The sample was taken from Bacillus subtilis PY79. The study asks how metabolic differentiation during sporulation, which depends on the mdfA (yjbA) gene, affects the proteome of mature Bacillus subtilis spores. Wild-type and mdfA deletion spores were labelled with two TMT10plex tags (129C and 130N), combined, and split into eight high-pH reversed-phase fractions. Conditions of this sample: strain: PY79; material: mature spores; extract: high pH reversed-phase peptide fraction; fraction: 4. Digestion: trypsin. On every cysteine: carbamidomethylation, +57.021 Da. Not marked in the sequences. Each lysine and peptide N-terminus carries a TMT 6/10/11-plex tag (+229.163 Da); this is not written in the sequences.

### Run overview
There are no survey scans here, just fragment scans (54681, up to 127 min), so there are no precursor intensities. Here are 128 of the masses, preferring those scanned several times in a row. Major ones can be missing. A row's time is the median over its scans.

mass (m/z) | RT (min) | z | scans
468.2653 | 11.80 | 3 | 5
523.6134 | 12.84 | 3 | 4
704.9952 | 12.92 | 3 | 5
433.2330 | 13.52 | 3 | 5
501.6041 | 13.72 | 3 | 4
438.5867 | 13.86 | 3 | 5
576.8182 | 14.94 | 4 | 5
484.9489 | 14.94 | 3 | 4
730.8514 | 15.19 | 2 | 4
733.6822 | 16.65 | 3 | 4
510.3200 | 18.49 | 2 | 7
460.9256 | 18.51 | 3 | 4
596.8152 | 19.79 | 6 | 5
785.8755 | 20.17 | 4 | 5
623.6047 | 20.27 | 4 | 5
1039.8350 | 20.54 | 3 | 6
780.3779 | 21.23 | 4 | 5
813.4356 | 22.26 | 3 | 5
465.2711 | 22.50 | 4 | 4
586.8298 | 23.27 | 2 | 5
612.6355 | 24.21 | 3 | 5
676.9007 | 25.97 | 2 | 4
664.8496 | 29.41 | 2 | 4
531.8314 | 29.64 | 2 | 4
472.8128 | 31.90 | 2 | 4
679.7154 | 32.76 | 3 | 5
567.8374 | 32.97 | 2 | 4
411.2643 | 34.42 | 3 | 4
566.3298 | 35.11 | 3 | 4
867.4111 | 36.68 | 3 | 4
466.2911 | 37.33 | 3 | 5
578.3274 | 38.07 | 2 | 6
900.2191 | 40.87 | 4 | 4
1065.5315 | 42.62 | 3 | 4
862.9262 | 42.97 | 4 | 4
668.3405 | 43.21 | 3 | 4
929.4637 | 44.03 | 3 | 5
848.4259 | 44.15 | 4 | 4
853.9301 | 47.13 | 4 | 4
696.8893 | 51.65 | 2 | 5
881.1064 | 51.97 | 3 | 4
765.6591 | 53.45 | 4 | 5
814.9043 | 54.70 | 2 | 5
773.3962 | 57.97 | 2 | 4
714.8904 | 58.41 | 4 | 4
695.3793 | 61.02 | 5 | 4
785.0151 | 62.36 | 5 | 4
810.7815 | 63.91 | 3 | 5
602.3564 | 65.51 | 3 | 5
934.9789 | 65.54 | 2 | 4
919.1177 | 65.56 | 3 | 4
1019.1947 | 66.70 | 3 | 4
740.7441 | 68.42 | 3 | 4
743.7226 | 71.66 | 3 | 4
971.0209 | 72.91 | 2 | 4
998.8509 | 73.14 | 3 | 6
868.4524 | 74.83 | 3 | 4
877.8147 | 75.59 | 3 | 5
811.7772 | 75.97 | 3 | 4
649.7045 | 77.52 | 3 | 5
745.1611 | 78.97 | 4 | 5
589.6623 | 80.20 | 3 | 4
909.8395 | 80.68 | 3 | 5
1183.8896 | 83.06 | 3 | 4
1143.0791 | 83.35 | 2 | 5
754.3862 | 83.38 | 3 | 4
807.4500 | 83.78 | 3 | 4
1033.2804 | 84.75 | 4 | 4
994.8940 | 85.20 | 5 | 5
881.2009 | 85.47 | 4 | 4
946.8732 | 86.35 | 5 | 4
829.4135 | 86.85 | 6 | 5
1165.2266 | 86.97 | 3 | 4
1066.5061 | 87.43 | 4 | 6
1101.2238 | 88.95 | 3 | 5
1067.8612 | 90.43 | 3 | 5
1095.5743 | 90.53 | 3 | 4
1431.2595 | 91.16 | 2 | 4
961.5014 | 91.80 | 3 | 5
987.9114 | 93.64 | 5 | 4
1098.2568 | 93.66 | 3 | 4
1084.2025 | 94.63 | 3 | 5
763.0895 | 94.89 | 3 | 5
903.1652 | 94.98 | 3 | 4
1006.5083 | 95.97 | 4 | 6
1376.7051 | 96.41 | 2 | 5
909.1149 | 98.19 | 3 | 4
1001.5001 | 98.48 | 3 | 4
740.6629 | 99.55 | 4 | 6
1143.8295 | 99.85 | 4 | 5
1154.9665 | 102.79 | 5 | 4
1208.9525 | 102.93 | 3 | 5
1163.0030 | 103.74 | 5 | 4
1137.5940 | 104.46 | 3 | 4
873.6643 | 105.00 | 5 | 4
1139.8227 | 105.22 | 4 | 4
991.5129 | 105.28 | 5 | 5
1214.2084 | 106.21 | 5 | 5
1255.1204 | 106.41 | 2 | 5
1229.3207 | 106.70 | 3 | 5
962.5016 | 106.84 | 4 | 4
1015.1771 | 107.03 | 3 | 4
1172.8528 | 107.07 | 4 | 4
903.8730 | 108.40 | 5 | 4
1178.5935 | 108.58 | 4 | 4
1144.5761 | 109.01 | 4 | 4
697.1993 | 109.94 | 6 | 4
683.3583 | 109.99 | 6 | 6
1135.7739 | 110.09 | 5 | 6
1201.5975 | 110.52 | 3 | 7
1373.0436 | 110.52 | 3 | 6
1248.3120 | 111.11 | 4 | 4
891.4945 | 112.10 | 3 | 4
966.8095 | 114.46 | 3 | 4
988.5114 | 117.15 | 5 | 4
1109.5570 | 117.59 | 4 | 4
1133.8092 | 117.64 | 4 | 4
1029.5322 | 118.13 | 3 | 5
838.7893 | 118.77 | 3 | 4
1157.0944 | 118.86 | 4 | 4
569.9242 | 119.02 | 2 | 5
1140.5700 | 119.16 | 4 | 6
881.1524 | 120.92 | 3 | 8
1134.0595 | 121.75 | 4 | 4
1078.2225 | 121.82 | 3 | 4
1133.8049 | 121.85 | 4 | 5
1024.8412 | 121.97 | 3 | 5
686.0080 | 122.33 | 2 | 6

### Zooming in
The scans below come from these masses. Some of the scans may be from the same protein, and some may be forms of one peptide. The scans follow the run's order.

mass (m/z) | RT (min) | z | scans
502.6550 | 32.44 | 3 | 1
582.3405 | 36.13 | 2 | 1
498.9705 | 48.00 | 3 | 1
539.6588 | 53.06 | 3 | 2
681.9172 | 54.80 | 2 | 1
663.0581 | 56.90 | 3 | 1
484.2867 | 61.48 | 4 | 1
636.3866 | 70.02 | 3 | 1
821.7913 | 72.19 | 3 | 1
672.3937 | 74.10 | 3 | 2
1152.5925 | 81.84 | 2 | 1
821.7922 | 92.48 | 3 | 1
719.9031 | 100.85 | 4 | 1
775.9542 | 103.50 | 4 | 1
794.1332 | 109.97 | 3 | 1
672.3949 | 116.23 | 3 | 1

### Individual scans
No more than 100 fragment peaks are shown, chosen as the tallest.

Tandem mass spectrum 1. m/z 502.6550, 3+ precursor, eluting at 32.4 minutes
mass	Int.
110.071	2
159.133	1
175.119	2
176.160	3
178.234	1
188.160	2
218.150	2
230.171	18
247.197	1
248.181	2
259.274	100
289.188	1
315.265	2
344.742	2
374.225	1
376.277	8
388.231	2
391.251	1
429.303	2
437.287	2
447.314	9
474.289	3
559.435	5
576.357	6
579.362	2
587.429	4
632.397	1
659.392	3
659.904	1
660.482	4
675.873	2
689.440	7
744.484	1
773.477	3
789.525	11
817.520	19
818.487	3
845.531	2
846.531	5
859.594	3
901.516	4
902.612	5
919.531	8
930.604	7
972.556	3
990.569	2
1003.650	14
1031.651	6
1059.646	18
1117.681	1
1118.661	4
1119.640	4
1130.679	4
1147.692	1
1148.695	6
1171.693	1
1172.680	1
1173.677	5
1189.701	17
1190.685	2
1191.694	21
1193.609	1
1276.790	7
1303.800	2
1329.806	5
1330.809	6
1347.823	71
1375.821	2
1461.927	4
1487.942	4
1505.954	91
Interpreted peaks:
1505.954: prec
817.520: b3
230.171: cleaved tag
1059.646: b5
789.525: a3
447.314: y2
376.277: y1
919.531: y6
689.440: y4
930.604: b4
576.357: y3
1031.651: a5
559.435: a1
902.612: a4
901.516: y6-H2O
1130.679: b6
587.429: b1
660.482: a2
818.487: y5
429.303: y2-H2O
344.742: b2^2
Assignment: KTELEAK
Reliability: confident, 99%
Could also be: none close
From: Septum site-determining protein DivIVA (divIVA, P71021)

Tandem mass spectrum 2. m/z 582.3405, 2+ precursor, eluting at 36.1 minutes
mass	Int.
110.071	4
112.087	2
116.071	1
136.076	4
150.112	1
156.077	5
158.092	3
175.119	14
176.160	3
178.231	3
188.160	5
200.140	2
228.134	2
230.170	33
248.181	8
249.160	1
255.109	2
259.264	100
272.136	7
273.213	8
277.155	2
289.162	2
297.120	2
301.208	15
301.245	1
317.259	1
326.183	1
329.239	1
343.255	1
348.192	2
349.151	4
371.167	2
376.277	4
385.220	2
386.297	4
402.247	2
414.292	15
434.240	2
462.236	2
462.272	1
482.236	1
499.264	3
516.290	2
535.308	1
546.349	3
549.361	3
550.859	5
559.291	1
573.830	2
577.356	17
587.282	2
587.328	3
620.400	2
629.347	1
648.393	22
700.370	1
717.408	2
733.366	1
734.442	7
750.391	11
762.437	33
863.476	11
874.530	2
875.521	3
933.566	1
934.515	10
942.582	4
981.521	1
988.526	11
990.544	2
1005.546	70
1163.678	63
Interpreted peaks:
1163.678: prec
762.437: b5
230.170: cleaved tag
648.393: b4
577.356: b3
301.208: b1
414.292: b2
175.119: y1
863.476: y7
750.391: y6
273.213: a1
272.136: y2-NH3
734.442: a5
386.297: a2
136.076: imm Y
349.151: int YAN
875.521: b6
158.092: y1-NH3
549.361: a3
499.264: y4-NH3
587.328: y5
289.162: y2
620.400: a4
516.290: y4
462.236: int IYAN
573.830: prec-NH3^2
348.192: int IYA
385.220: y3-NH3
112.087: imm R-NH3
402.247: y3
733.366: y6-NH3
Assignment: AIYANINR
Reliability: confident, 99%
Could also be: none close
From: Putative pyruvate, phosphate dikinase regulatory protein (yqfL, P54470)

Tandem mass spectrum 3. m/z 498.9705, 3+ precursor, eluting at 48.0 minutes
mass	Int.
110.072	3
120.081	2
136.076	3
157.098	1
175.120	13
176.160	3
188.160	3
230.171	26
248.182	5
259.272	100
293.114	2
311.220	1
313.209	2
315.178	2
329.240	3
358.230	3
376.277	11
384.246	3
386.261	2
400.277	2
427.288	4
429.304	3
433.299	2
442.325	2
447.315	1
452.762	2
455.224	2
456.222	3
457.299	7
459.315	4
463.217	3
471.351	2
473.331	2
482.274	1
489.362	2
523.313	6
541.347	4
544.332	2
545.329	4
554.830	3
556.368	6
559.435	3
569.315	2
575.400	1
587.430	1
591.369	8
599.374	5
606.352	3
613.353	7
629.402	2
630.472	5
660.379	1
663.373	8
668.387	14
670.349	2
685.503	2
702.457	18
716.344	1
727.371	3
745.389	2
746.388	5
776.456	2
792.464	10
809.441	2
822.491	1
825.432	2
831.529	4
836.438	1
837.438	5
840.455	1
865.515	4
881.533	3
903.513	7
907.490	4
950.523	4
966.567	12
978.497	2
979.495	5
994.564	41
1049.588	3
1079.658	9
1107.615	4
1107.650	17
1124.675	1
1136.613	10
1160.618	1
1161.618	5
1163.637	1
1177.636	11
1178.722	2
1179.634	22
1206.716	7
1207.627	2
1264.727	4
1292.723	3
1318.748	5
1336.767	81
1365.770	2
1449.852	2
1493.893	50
Interpreted peaks:
994.564: b4
230.171: cleaved tag
702.457: b2
1107.650: b5
175.120: y1
966.567: a4
792.464: y6
1079.658: a5
1206.716: b6
865.515: b3
907.490: y7
559.435: a1
136.076: imm Y
629.402: y5
1178.722: a6
587.430: b1
Assignment: KDYEIVLR picked at isotope +1
Reliability: fairly confident, 90%
Could also be: none close
From: Septum site-determining protein DivIVA (divIVA, P71021)

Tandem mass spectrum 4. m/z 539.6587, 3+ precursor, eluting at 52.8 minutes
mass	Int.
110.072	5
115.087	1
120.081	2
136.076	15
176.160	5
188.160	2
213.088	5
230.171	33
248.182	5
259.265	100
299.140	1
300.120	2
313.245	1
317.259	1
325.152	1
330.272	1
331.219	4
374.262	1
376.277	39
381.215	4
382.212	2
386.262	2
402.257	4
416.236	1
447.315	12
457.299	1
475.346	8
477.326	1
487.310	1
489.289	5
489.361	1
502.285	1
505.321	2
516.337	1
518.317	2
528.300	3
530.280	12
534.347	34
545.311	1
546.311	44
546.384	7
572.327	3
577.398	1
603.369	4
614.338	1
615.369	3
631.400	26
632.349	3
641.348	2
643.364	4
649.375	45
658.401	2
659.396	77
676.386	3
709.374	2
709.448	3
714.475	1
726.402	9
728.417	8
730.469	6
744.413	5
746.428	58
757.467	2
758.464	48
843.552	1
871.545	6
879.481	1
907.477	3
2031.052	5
Interpreted peaks:
659.396: b5
746.428: y5
758.464: b6
649.375: y4
546.311: b4
376.277: y1
534.347: y3
230.171: cleaved tag
631.400: a5
447.315: y2
728.417: y5-H2O
871.545: b7
730.469: a6
489.289: b3
213.088: int PD
402.257: b2
331.219: b1
632.349: y4-NH3
528.300: b4-H2O
518.317: a4
300.120: int PDS
843.552: a7
516.337: y3-H2O
374.262: a2
Assignment: TASGIVLPDSAK
Reliability: confident, 99%
Could also be: none close
From: Co-chaperonin GroES (groES, P28599)

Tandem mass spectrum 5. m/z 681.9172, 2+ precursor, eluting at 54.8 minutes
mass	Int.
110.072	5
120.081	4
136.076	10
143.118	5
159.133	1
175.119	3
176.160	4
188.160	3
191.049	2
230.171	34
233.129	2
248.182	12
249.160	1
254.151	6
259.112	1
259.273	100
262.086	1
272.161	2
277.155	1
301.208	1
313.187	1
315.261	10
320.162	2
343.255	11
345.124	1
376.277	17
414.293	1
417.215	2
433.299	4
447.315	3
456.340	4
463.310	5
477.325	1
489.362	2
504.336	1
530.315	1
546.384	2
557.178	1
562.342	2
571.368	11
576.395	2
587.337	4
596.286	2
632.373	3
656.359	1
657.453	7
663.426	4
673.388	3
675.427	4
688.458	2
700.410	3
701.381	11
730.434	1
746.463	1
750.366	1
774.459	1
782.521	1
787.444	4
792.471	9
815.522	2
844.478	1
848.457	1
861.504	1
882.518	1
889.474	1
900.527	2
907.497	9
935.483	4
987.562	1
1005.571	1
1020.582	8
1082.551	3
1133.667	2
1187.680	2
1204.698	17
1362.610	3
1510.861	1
Interpreted peaks:
230.171: cleaved tag
376.277: y1
571.368: b3
343.255: b1
315.261: a1
907.497: y6
792.471: y5
1020.582: y7
463.310: y2
663.426: y4
787.444: b5
456.340: b2
700.410: b4
576.395: y3
900.527: b6
987.562: b7
774.459: y5-H2O
882.518: b6-H2O
Assignment: IIN[Deamidated]ESLSK
Reliability: confident, 99%
Could also be: none close
From: Septum site-determining protein DivIVA (divIVA, P71021)

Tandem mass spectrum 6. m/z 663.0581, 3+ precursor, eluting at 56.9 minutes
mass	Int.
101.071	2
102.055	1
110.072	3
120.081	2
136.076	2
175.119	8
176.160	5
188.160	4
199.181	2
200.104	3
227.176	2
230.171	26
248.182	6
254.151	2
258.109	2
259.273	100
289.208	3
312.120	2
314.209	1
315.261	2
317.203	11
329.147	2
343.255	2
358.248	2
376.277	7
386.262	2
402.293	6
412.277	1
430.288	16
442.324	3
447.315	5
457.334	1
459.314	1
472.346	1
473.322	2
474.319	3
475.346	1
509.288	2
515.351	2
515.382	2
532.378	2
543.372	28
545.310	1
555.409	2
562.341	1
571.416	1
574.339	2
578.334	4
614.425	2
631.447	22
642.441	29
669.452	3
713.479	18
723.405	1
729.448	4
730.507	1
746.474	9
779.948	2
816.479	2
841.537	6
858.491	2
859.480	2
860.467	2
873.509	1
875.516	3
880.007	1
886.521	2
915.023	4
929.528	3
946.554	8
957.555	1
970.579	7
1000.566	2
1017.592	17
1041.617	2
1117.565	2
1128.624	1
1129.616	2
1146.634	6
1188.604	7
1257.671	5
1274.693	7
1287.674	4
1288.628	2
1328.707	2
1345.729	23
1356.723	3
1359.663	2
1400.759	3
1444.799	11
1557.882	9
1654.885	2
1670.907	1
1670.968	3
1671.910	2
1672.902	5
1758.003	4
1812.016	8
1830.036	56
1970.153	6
Interpreted peaks:
642.441: b4
543.372: b3
230.171: cleaved tag
1345.729: y10
631.447: y3
713.479: b5
1017.592: y7
430.288: b2
317.203: b1
1444.799: y11
746.474: y4
1557.882: y12
175.119: y1
946.554: y6
1274.693: y9
970.579: b7
1146.634: y8
841.537: b6
402.293: a2
1257.671: y9-NH3
729.448: y4-NH3
875.516: y5
1670.968: y13
289.208: a1
200.104: int AQ
1356.723: b11
929.528: y6-NH3
1000.566: y7-NH3
1328.707: y10-NH3
614.425: y3-NH3
1041.617: b8
1129.616: y8-NH3
532.378: y2
101.071: imm Q
329.147: int AQE
858.491: y5-NH3
515.351: y2-NH3
227.176: int IL
515.382: a3
199.181: int IL-CO
258.109: int QE
102.055: imm E
412.277: b2-H2O
1128.624: y8-H2O
457.334: int VK
Assignment: SILVAQEAAEDVKR
Reliability: confident, 99%
Could also be: none close
From: Septum site-determining protein DivIVA (divIVA, P71021)

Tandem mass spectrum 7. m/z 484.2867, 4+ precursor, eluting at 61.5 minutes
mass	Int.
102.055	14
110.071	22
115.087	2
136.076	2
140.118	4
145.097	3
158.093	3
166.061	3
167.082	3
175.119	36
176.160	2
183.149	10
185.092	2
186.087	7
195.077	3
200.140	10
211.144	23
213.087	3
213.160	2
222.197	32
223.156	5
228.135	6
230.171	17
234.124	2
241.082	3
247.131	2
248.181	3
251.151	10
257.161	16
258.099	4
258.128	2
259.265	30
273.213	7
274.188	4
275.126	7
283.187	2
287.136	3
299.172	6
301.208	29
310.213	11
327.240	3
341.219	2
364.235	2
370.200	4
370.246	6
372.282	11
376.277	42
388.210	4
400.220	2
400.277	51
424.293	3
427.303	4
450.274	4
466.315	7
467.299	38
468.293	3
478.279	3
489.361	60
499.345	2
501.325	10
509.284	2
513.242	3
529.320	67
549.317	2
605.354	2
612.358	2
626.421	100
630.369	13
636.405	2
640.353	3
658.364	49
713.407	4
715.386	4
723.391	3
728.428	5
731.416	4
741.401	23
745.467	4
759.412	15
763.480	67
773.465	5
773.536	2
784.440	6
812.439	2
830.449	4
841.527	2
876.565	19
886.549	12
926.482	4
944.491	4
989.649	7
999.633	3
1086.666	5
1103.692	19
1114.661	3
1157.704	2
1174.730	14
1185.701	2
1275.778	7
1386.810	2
Interpreted peaks:
626.421: y3
763.480: y4
529.320: b3
489.361: y2
400.277: b2
658.364: b4
376.277: y1
301.208: b1
741.401: b5-H2O
110.071: imm H
1103.692: y7
876.565: y5
230.171: cleaved tag
759.412: b5
1174.730: y8
102.055: imm E
630.369: a4
372.282: a2
501.325: a3
251.151: int IH
200.140: int NI-CO
275.126: int HH
989.649: y6
186.087: int AN
1275.778: y9
273.213: a1
228.135: int NI
299.172: int ANI
1086.666: y7-NH3
223.156: int IH-CO
944.491: b7
926.482: b7-H2O
830.449: b6
745.467: y4-H2O
731.416: a5
388.210: int IHH
287.136: int TAN
640.353: b4-H2O
158.093: int AN-CO
478.279: int NIIH
364.235: int IIH
1157.704: y8-NH3
400.220: int TANI
1386.810: y10-H2O
812.439: b6-H2O
247.131: int HH-CO
341.219: int NII
Assignment: AVEETANIIHHLK picked at isotope +1
Reliability: confident, 99%
Could also be: none close
From: Putative pyruvate, phosphate dikinase regulatory protein (yqfL, P54470)

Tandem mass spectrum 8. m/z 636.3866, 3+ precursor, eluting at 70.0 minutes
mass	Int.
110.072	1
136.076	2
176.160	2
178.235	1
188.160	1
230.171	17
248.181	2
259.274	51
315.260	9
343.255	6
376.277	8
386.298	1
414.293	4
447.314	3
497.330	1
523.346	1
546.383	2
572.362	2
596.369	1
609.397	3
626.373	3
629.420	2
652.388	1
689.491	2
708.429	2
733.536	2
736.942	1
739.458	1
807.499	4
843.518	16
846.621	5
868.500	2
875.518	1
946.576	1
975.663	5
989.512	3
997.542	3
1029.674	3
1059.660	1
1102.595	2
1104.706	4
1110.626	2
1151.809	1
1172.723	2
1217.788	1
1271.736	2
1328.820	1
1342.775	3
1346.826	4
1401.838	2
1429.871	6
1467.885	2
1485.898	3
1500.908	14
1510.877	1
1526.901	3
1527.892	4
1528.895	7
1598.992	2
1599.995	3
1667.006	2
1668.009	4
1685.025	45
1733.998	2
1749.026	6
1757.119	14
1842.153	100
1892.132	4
Interpreted peaks:
230.171: cleaved tag
1500.908: y9-CH4SO
315.260: a1
376.277: y1
1429.871: y8-CH4SO
343.255: b1
846.621: y3
975.663: y4
1104.706: y5
1346.826: y7
414.293: b2
626.373: b4-CH4SO
609.397: y6^2
997.542: b7-CH4SO
1467.885: b9-CH4SO
733.536: y2
868.500: b6-CH4SO
1110.626: b8-CH4SO
1328.820: y7-H2O
497.330: b3-CH4SO
739.458: b5-CH4SO
1217.788: y6
386.298: a2
Assignment: IAM[Oxidation]EIEELKK
Reliability: fairly confident, 90%
Could also be: none close
From: Septum site-determining protein DivIVA (divIVA, P71021)

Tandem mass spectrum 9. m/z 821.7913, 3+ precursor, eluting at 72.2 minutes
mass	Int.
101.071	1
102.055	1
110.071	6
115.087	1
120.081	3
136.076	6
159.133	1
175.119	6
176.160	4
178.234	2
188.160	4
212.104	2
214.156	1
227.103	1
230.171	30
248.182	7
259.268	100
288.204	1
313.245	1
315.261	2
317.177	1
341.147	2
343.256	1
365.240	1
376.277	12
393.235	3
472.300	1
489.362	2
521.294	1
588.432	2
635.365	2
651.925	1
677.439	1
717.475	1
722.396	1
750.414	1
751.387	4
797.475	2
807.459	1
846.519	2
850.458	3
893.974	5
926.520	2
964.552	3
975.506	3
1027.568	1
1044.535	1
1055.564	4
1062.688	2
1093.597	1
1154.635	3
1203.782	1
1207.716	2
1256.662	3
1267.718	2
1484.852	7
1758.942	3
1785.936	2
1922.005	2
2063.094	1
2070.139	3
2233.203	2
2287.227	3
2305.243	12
Interpreted peaks:
230.171: cleaved tag
136.076: imm Y
175.119: y1
893.974: b12^2
751.387: b5
964.552: y8
1256.662: y10
393.235: b1
850.458: b6
975.506: b13^2
1207.716: b7
365.240: a1
2063.094: b14
677.439: y5
750.414: b9^2
1093.597: y9
521.294: b3
288.204: y2
807.459: y11^2
1027.568: y16-NH3^2
102.055: imm E
Assignment: YAGTEVKYEGTEYLILR
Reliability: confident, 99%
Could also be: none close
From: Co-chaperonin GroES (groES, P28599)

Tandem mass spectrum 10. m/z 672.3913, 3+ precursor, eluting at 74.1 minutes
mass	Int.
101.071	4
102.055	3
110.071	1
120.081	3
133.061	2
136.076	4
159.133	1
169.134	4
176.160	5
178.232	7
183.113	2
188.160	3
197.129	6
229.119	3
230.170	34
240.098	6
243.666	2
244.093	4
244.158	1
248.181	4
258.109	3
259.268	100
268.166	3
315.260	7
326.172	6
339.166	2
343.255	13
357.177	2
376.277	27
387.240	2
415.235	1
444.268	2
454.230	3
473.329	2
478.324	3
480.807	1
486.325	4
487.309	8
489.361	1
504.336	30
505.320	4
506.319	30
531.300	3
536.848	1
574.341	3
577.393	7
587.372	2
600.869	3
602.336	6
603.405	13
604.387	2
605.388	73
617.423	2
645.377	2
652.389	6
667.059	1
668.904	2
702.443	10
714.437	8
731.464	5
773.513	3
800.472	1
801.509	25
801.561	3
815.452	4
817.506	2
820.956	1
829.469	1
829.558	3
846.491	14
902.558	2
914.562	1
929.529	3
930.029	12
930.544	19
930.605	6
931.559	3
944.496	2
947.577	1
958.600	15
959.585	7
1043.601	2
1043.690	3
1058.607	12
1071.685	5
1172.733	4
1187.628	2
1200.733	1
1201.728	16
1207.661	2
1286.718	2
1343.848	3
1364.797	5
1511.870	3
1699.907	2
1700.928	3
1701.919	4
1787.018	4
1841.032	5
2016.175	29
Interpreted peaks:
230.170: cleaved tag
376.277: y1
958.600: b4
343.255: b1
487.309: y2-H2O
315.260: a1
652.389: y3
930.605: a4
1071.685: b5
815.452: y4
136.076: imm Y
505.320: y2
1172.733: a6
120.081: imm F
829.558: b3
600.869: b6^2
1043.690: a5
801.561: a3
102.055: imm E
944.496: y5
1200.733: b6
244.158: y2-H2O^2
Assignment: IKEELEYFEK
Reliability: confident, 99%
Could also be: none close
From: Putative pyruvate, phosphate dikinase regulatory protein (yqfL, P54470)

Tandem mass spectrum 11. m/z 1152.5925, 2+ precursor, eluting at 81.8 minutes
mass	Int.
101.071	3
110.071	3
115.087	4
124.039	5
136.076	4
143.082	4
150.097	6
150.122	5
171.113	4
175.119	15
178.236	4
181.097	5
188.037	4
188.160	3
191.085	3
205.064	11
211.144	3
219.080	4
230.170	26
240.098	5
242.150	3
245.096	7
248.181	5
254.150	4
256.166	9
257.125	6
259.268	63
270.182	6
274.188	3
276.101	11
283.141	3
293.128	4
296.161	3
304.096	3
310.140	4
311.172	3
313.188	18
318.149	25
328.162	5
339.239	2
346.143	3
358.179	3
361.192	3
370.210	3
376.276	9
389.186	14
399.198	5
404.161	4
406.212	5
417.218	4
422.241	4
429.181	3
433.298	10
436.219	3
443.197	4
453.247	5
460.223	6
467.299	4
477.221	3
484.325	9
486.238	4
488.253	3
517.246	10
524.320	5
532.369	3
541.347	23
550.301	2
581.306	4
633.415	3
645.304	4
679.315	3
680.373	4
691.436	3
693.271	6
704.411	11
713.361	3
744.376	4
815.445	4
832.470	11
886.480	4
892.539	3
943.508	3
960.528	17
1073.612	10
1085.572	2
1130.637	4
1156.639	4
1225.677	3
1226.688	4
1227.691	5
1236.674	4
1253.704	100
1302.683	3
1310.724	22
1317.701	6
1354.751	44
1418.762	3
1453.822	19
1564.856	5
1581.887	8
Interpreted peaks: none
Assignment: unassigned

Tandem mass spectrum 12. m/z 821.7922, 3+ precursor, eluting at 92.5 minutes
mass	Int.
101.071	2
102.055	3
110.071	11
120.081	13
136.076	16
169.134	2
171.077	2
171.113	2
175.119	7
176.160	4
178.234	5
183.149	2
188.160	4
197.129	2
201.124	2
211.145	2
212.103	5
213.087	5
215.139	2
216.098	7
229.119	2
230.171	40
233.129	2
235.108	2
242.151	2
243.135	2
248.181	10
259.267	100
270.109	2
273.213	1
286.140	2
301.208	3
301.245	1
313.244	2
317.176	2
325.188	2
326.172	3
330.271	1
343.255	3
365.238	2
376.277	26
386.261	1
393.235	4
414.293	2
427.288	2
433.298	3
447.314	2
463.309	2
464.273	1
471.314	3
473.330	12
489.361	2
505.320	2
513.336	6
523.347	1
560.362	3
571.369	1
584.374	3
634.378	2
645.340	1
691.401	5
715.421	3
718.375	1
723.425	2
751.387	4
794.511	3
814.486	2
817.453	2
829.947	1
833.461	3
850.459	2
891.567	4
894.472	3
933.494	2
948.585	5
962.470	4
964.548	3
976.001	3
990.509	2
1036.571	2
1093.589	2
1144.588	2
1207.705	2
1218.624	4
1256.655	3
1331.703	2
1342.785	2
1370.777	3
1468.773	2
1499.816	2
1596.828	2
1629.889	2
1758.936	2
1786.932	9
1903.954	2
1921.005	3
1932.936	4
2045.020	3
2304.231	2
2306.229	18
The same precursor as scan 9, but 20 min later. The peaks in common include that scan's b1, b5, b6, b7, y1, y8, y9 and y10.
Interpreted peaks:
230.171: cleaved tag
136.076: imm Y
1786.932: b12
175.119: y1
751.387: b5
393.235: b1
1370.777: b8
964.548: y8
1256.655: y10
102.055: imm E
1758.936: a12
1093.589: y9
365.238: a1
1342.785: a8
1207.705: b7
850.459: b6
1499.816: b9
464.273: b2
Assignment: YAGTEVKYEGTEYLILR
Reliability: fairly confident, 90%
Could also be: none close
From: Co-chaperonin GroES (groES, P28599)

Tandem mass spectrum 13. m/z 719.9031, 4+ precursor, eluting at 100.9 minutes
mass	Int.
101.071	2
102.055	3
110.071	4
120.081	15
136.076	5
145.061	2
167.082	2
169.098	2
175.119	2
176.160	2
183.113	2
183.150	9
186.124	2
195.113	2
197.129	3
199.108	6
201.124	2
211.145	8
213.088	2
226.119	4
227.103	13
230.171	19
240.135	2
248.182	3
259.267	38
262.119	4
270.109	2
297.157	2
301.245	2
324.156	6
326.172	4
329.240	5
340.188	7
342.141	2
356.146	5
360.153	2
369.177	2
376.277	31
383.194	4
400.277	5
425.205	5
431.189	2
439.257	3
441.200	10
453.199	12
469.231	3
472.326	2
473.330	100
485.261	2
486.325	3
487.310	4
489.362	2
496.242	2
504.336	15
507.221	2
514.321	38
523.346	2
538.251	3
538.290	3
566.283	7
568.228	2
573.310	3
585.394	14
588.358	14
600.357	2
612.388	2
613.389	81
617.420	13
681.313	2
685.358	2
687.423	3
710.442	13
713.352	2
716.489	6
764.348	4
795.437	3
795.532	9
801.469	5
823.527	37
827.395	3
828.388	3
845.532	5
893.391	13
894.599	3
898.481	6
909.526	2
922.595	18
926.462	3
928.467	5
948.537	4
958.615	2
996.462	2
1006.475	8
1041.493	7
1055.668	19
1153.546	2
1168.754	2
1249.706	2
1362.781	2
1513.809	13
Interpreted peaks:
473.330: y2
613.389: b4
514.321: b3
823.527: b6
376.277: y1
230.171: cleaved tag
922.595: b7
120.081: imm F
585.394: a4
588.358: y3
1513.809: y11
227.103: int PE
710.442: b5
453.199: int PPEE
441.200: int PEVD
795.532: a6
183.150: int PI-CO
211.145: int PI
566.283: int PPEEL
199.108: int PE-CO
324.156: int PPE
801.469: y5
329.240: b1
400.277: b2
356.146: int PEE
326.172: int VPE
948.537: y6
262.119: int FN
538.251: int PEVDP
687.423: y4
439.257: int IVPE
894.599: a7
486.325: a3
102.055: imm E
469.231: int PEEL
197.129: int VP
713.352: int PPEELF
301.245: a1
213.088: int DP
195.113: int PP
1362.781: b11
Assignment: VANVPIVPEVDPPEELFNVDPK picked at isotope +1
Reliability: confident, 99%
Could also be: none close
From: Putative pyruvate, phosphate dikinase regulatory protein (yqfL, P54470)

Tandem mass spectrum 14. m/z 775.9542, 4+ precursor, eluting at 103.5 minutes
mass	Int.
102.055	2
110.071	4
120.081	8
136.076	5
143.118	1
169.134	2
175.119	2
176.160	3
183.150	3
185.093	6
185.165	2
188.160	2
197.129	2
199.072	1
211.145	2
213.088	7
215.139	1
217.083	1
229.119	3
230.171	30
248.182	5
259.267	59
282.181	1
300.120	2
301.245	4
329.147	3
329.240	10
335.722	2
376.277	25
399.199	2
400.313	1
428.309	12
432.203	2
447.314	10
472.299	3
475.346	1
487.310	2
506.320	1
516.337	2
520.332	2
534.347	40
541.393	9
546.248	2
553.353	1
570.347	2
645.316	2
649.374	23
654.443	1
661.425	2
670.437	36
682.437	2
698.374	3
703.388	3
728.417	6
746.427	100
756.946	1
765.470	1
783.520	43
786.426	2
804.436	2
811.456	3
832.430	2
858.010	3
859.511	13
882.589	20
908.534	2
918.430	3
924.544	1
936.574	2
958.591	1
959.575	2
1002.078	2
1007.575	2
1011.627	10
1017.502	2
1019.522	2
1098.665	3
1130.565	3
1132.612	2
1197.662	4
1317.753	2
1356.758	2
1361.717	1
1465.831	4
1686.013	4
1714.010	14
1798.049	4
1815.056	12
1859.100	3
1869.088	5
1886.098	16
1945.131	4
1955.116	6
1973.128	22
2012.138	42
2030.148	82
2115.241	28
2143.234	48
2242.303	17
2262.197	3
Relative to scan 4, the neutral mass is about 1483.83 Da heavier. The peaks in common include scan 4's y1, y2, y3, y4 and y5. Moved by the same mass: that scan's b1 to 1815.056 (b12 here), b2 to 1886.098 (b13 here), b3 to 1973.128 (b14 here), b4 to 2030.148 (b15 here), b5 to 2143.234 (b16 here).
Interpreted peaks:
746.427: y5
2030.148: b15
2143.234: b16
783.520: b5
2012.138: b15-H2O
534.347: y3
670.437: b4
230.171: cleaved tag
2115.241: a16
376.277: y1
649.374: y4
1973.128: b14
882.589: b6
2242.303: b17
1886.098: b13
1714.010: b11
859.511: y6
1815.056: b12
428.309: b2
329.240: b1
447.314: y2
1011.627: b7
541.393: b3
213.088: int PD
1955.116: b14-H2O
728.417: y5-H2O
185.093: int PD-CO
1945.131: a14
301.245: a1
1686.013: a11
1098.665: b8
183.150: int LP-CO
229.119: int VE
703.388: int SEEK
102.055: imm E
300.120: int PDS
487.310: int EK
516.337: y3-H2O
1356.758: b10
1002.078: y15^2
211.145: int LP
400.313: a2
199.072: int ES-H2O
217.083: int ES
Assignment: VVIELVESEEKTASGIVLPDSAK
Reliability: confident, 99%
Could also be: none close
From: Co-chaperonin GroES (groES, P28599)

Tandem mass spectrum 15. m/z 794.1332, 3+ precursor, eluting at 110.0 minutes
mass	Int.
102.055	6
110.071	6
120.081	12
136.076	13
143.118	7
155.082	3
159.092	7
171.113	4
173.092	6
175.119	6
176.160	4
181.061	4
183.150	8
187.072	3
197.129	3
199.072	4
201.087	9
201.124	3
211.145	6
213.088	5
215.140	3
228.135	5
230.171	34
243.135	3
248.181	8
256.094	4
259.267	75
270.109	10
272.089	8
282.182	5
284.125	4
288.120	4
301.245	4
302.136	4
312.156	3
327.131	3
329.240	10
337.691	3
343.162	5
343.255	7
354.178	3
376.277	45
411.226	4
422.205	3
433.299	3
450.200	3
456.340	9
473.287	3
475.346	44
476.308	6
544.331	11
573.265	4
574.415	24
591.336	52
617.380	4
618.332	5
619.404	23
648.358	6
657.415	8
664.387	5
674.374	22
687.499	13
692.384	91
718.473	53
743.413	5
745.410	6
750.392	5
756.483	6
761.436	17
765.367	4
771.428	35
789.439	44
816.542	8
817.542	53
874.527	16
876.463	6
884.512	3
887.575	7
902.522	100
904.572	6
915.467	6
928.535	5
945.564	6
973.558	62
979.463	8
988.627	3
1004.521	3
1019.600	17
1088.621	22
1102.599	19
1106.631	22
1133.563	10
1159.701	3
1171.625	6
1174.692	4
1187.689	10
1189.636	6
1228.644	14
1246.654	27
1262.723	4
Interpreted peaks:
718.473: b4
817.542: b5
376.277: y1
475.346: y2
230.171: cleaved tag
574.415: y3
619.404: b3
1088.621: b8-H2O
1106.631: b8
1019.600: b7
687.499: y4
136.076: imm Y
1187.689: b9-H2O
270.109: int GET-H2O
456.340: b2
816.542: y5
343.255: b1
887.575: y6
904.572: b6
102.055: imm E
302.136: int VSD
284.125: int VSD-H2O
288.120: int GET
1174.692: y9
1262.723: b10
988.627: y7
Assignment: IIYVVSDSVGETAELVVK picked at isotope +1
Reliability: confident, 99%
Could also be: none close
From: Putative pyruvate, phosphate dikinase regulatory protein (yqfL, P54470)

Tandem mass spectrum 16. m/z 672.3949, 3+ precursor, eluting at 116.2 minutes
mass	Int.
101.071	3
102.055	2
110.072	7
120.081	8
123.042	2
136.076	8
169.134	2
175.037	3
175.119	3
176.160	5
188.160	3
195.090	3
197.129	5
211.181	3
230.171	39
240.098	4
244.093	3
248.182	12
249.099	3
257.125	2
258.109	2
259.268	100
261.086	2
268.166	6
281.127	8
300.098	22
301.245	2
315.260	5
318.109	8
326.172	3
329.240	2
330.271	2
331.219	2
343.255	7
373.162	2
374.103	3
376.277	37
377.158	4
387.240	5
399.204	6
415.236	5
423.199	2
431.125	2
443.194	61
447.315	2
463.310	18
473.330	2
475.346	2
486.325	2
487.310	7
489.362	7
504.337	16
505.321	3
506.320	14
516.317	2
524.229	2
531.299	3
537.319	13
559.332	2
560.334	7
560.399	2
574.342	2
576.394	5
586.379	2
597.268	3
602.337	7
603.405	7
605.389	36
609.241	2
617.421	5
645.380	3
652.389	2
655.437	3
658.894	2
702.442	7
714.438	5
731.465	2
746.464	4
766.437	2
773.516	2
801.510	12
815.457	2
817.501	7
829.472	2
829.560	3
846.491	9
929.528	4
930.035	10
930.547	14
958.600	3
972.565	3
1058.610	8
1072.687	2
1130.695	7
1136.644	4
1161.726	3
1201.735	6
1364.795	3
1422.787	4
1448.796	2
The same precursor as scan 10, but 42 min later. The peaks in common include that scan's b1, b3, b4, y1, y2, y3 and y4.
Interpreted peaks:
230.171: cleaved tag
376.277: y1
136.076: imm Y
120.081: imm F
343.255: b1
487.310: y2-H2O
315.260: a1
958.600: b4
505.321: y2
829.560: b3
652.389: y3
102.055: imm E
815.457: y4
Assignment: IKEELEYFEK
Reliability: fairly confident, 90%
Could also be: none close
From: Putative pyruvate, phosphate dikinase regulatory protein (yqfL, P54470)

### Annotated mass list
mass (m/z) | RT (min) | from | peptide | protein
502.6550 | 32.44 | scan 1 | KTELEAK | divIVA
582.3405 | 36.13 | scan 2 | AIYANINR | yqfL
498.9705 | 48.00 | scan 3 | KDYEIVLR picked at isotope +1 | divIVA
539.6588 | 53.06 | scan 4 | TASGIVLPDSAK | groES
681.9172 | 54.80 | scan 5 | IIN[Deamidated]ESLSK | divIVA
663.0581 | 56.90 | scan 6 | SILVAQEAAEDVKR | divIVA
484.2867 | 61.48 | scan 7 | AVEETANIIHHLK picked at isotope +1 | yqfL
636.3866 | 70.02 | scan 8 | IAM[Oxidation]EIEELKK | divIVA
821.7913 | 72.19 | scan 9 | YAGTEVKYEGTEYLILR | groES
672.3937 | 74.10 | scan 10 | IKEELEYFEK | yqfL
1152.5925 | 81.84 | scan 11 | unlabelled | -
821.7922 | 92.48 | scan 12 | YAGTEVKYEGTEYLILR | groES
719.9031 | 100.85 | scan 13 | VANVPIVPEVDPPEELFNVDPK picked at isotope +1 | yqfL
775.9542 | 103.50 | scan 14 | VVIELVESEEKTASGIVLPDSAK | groES
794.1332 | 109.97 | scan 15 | IIYVVSDSVGETAELVVK picked at isotope +1 | yqfL
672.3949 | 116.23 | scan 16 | IKEELEYFEK | yqfL

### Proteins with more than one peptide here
- Scans 1, 3, 5, 6 and 8: 5 peptides of Septum site-determining protein DivIVA (divIVA, P71021). These scans cover residues 34-41, 43-49, 70-83, 103-110 and 114-123 of its 164 residues.
- Scans 2, 7, 10, 13, 15 and 16: 5 peptides of Putative pyruvate, phosphate dikinase regulatory protein (yqfL, P54470). These scans cover residues 5-22, 171-192, 221-238 and 254-266 of its 270 residues.
- Scans 4, 9, 12 and 14: 3 peptides of Co-chaperonin GroES (groES, P28599). These scans cover residues 9-31 and 69-85 of its 94 residues.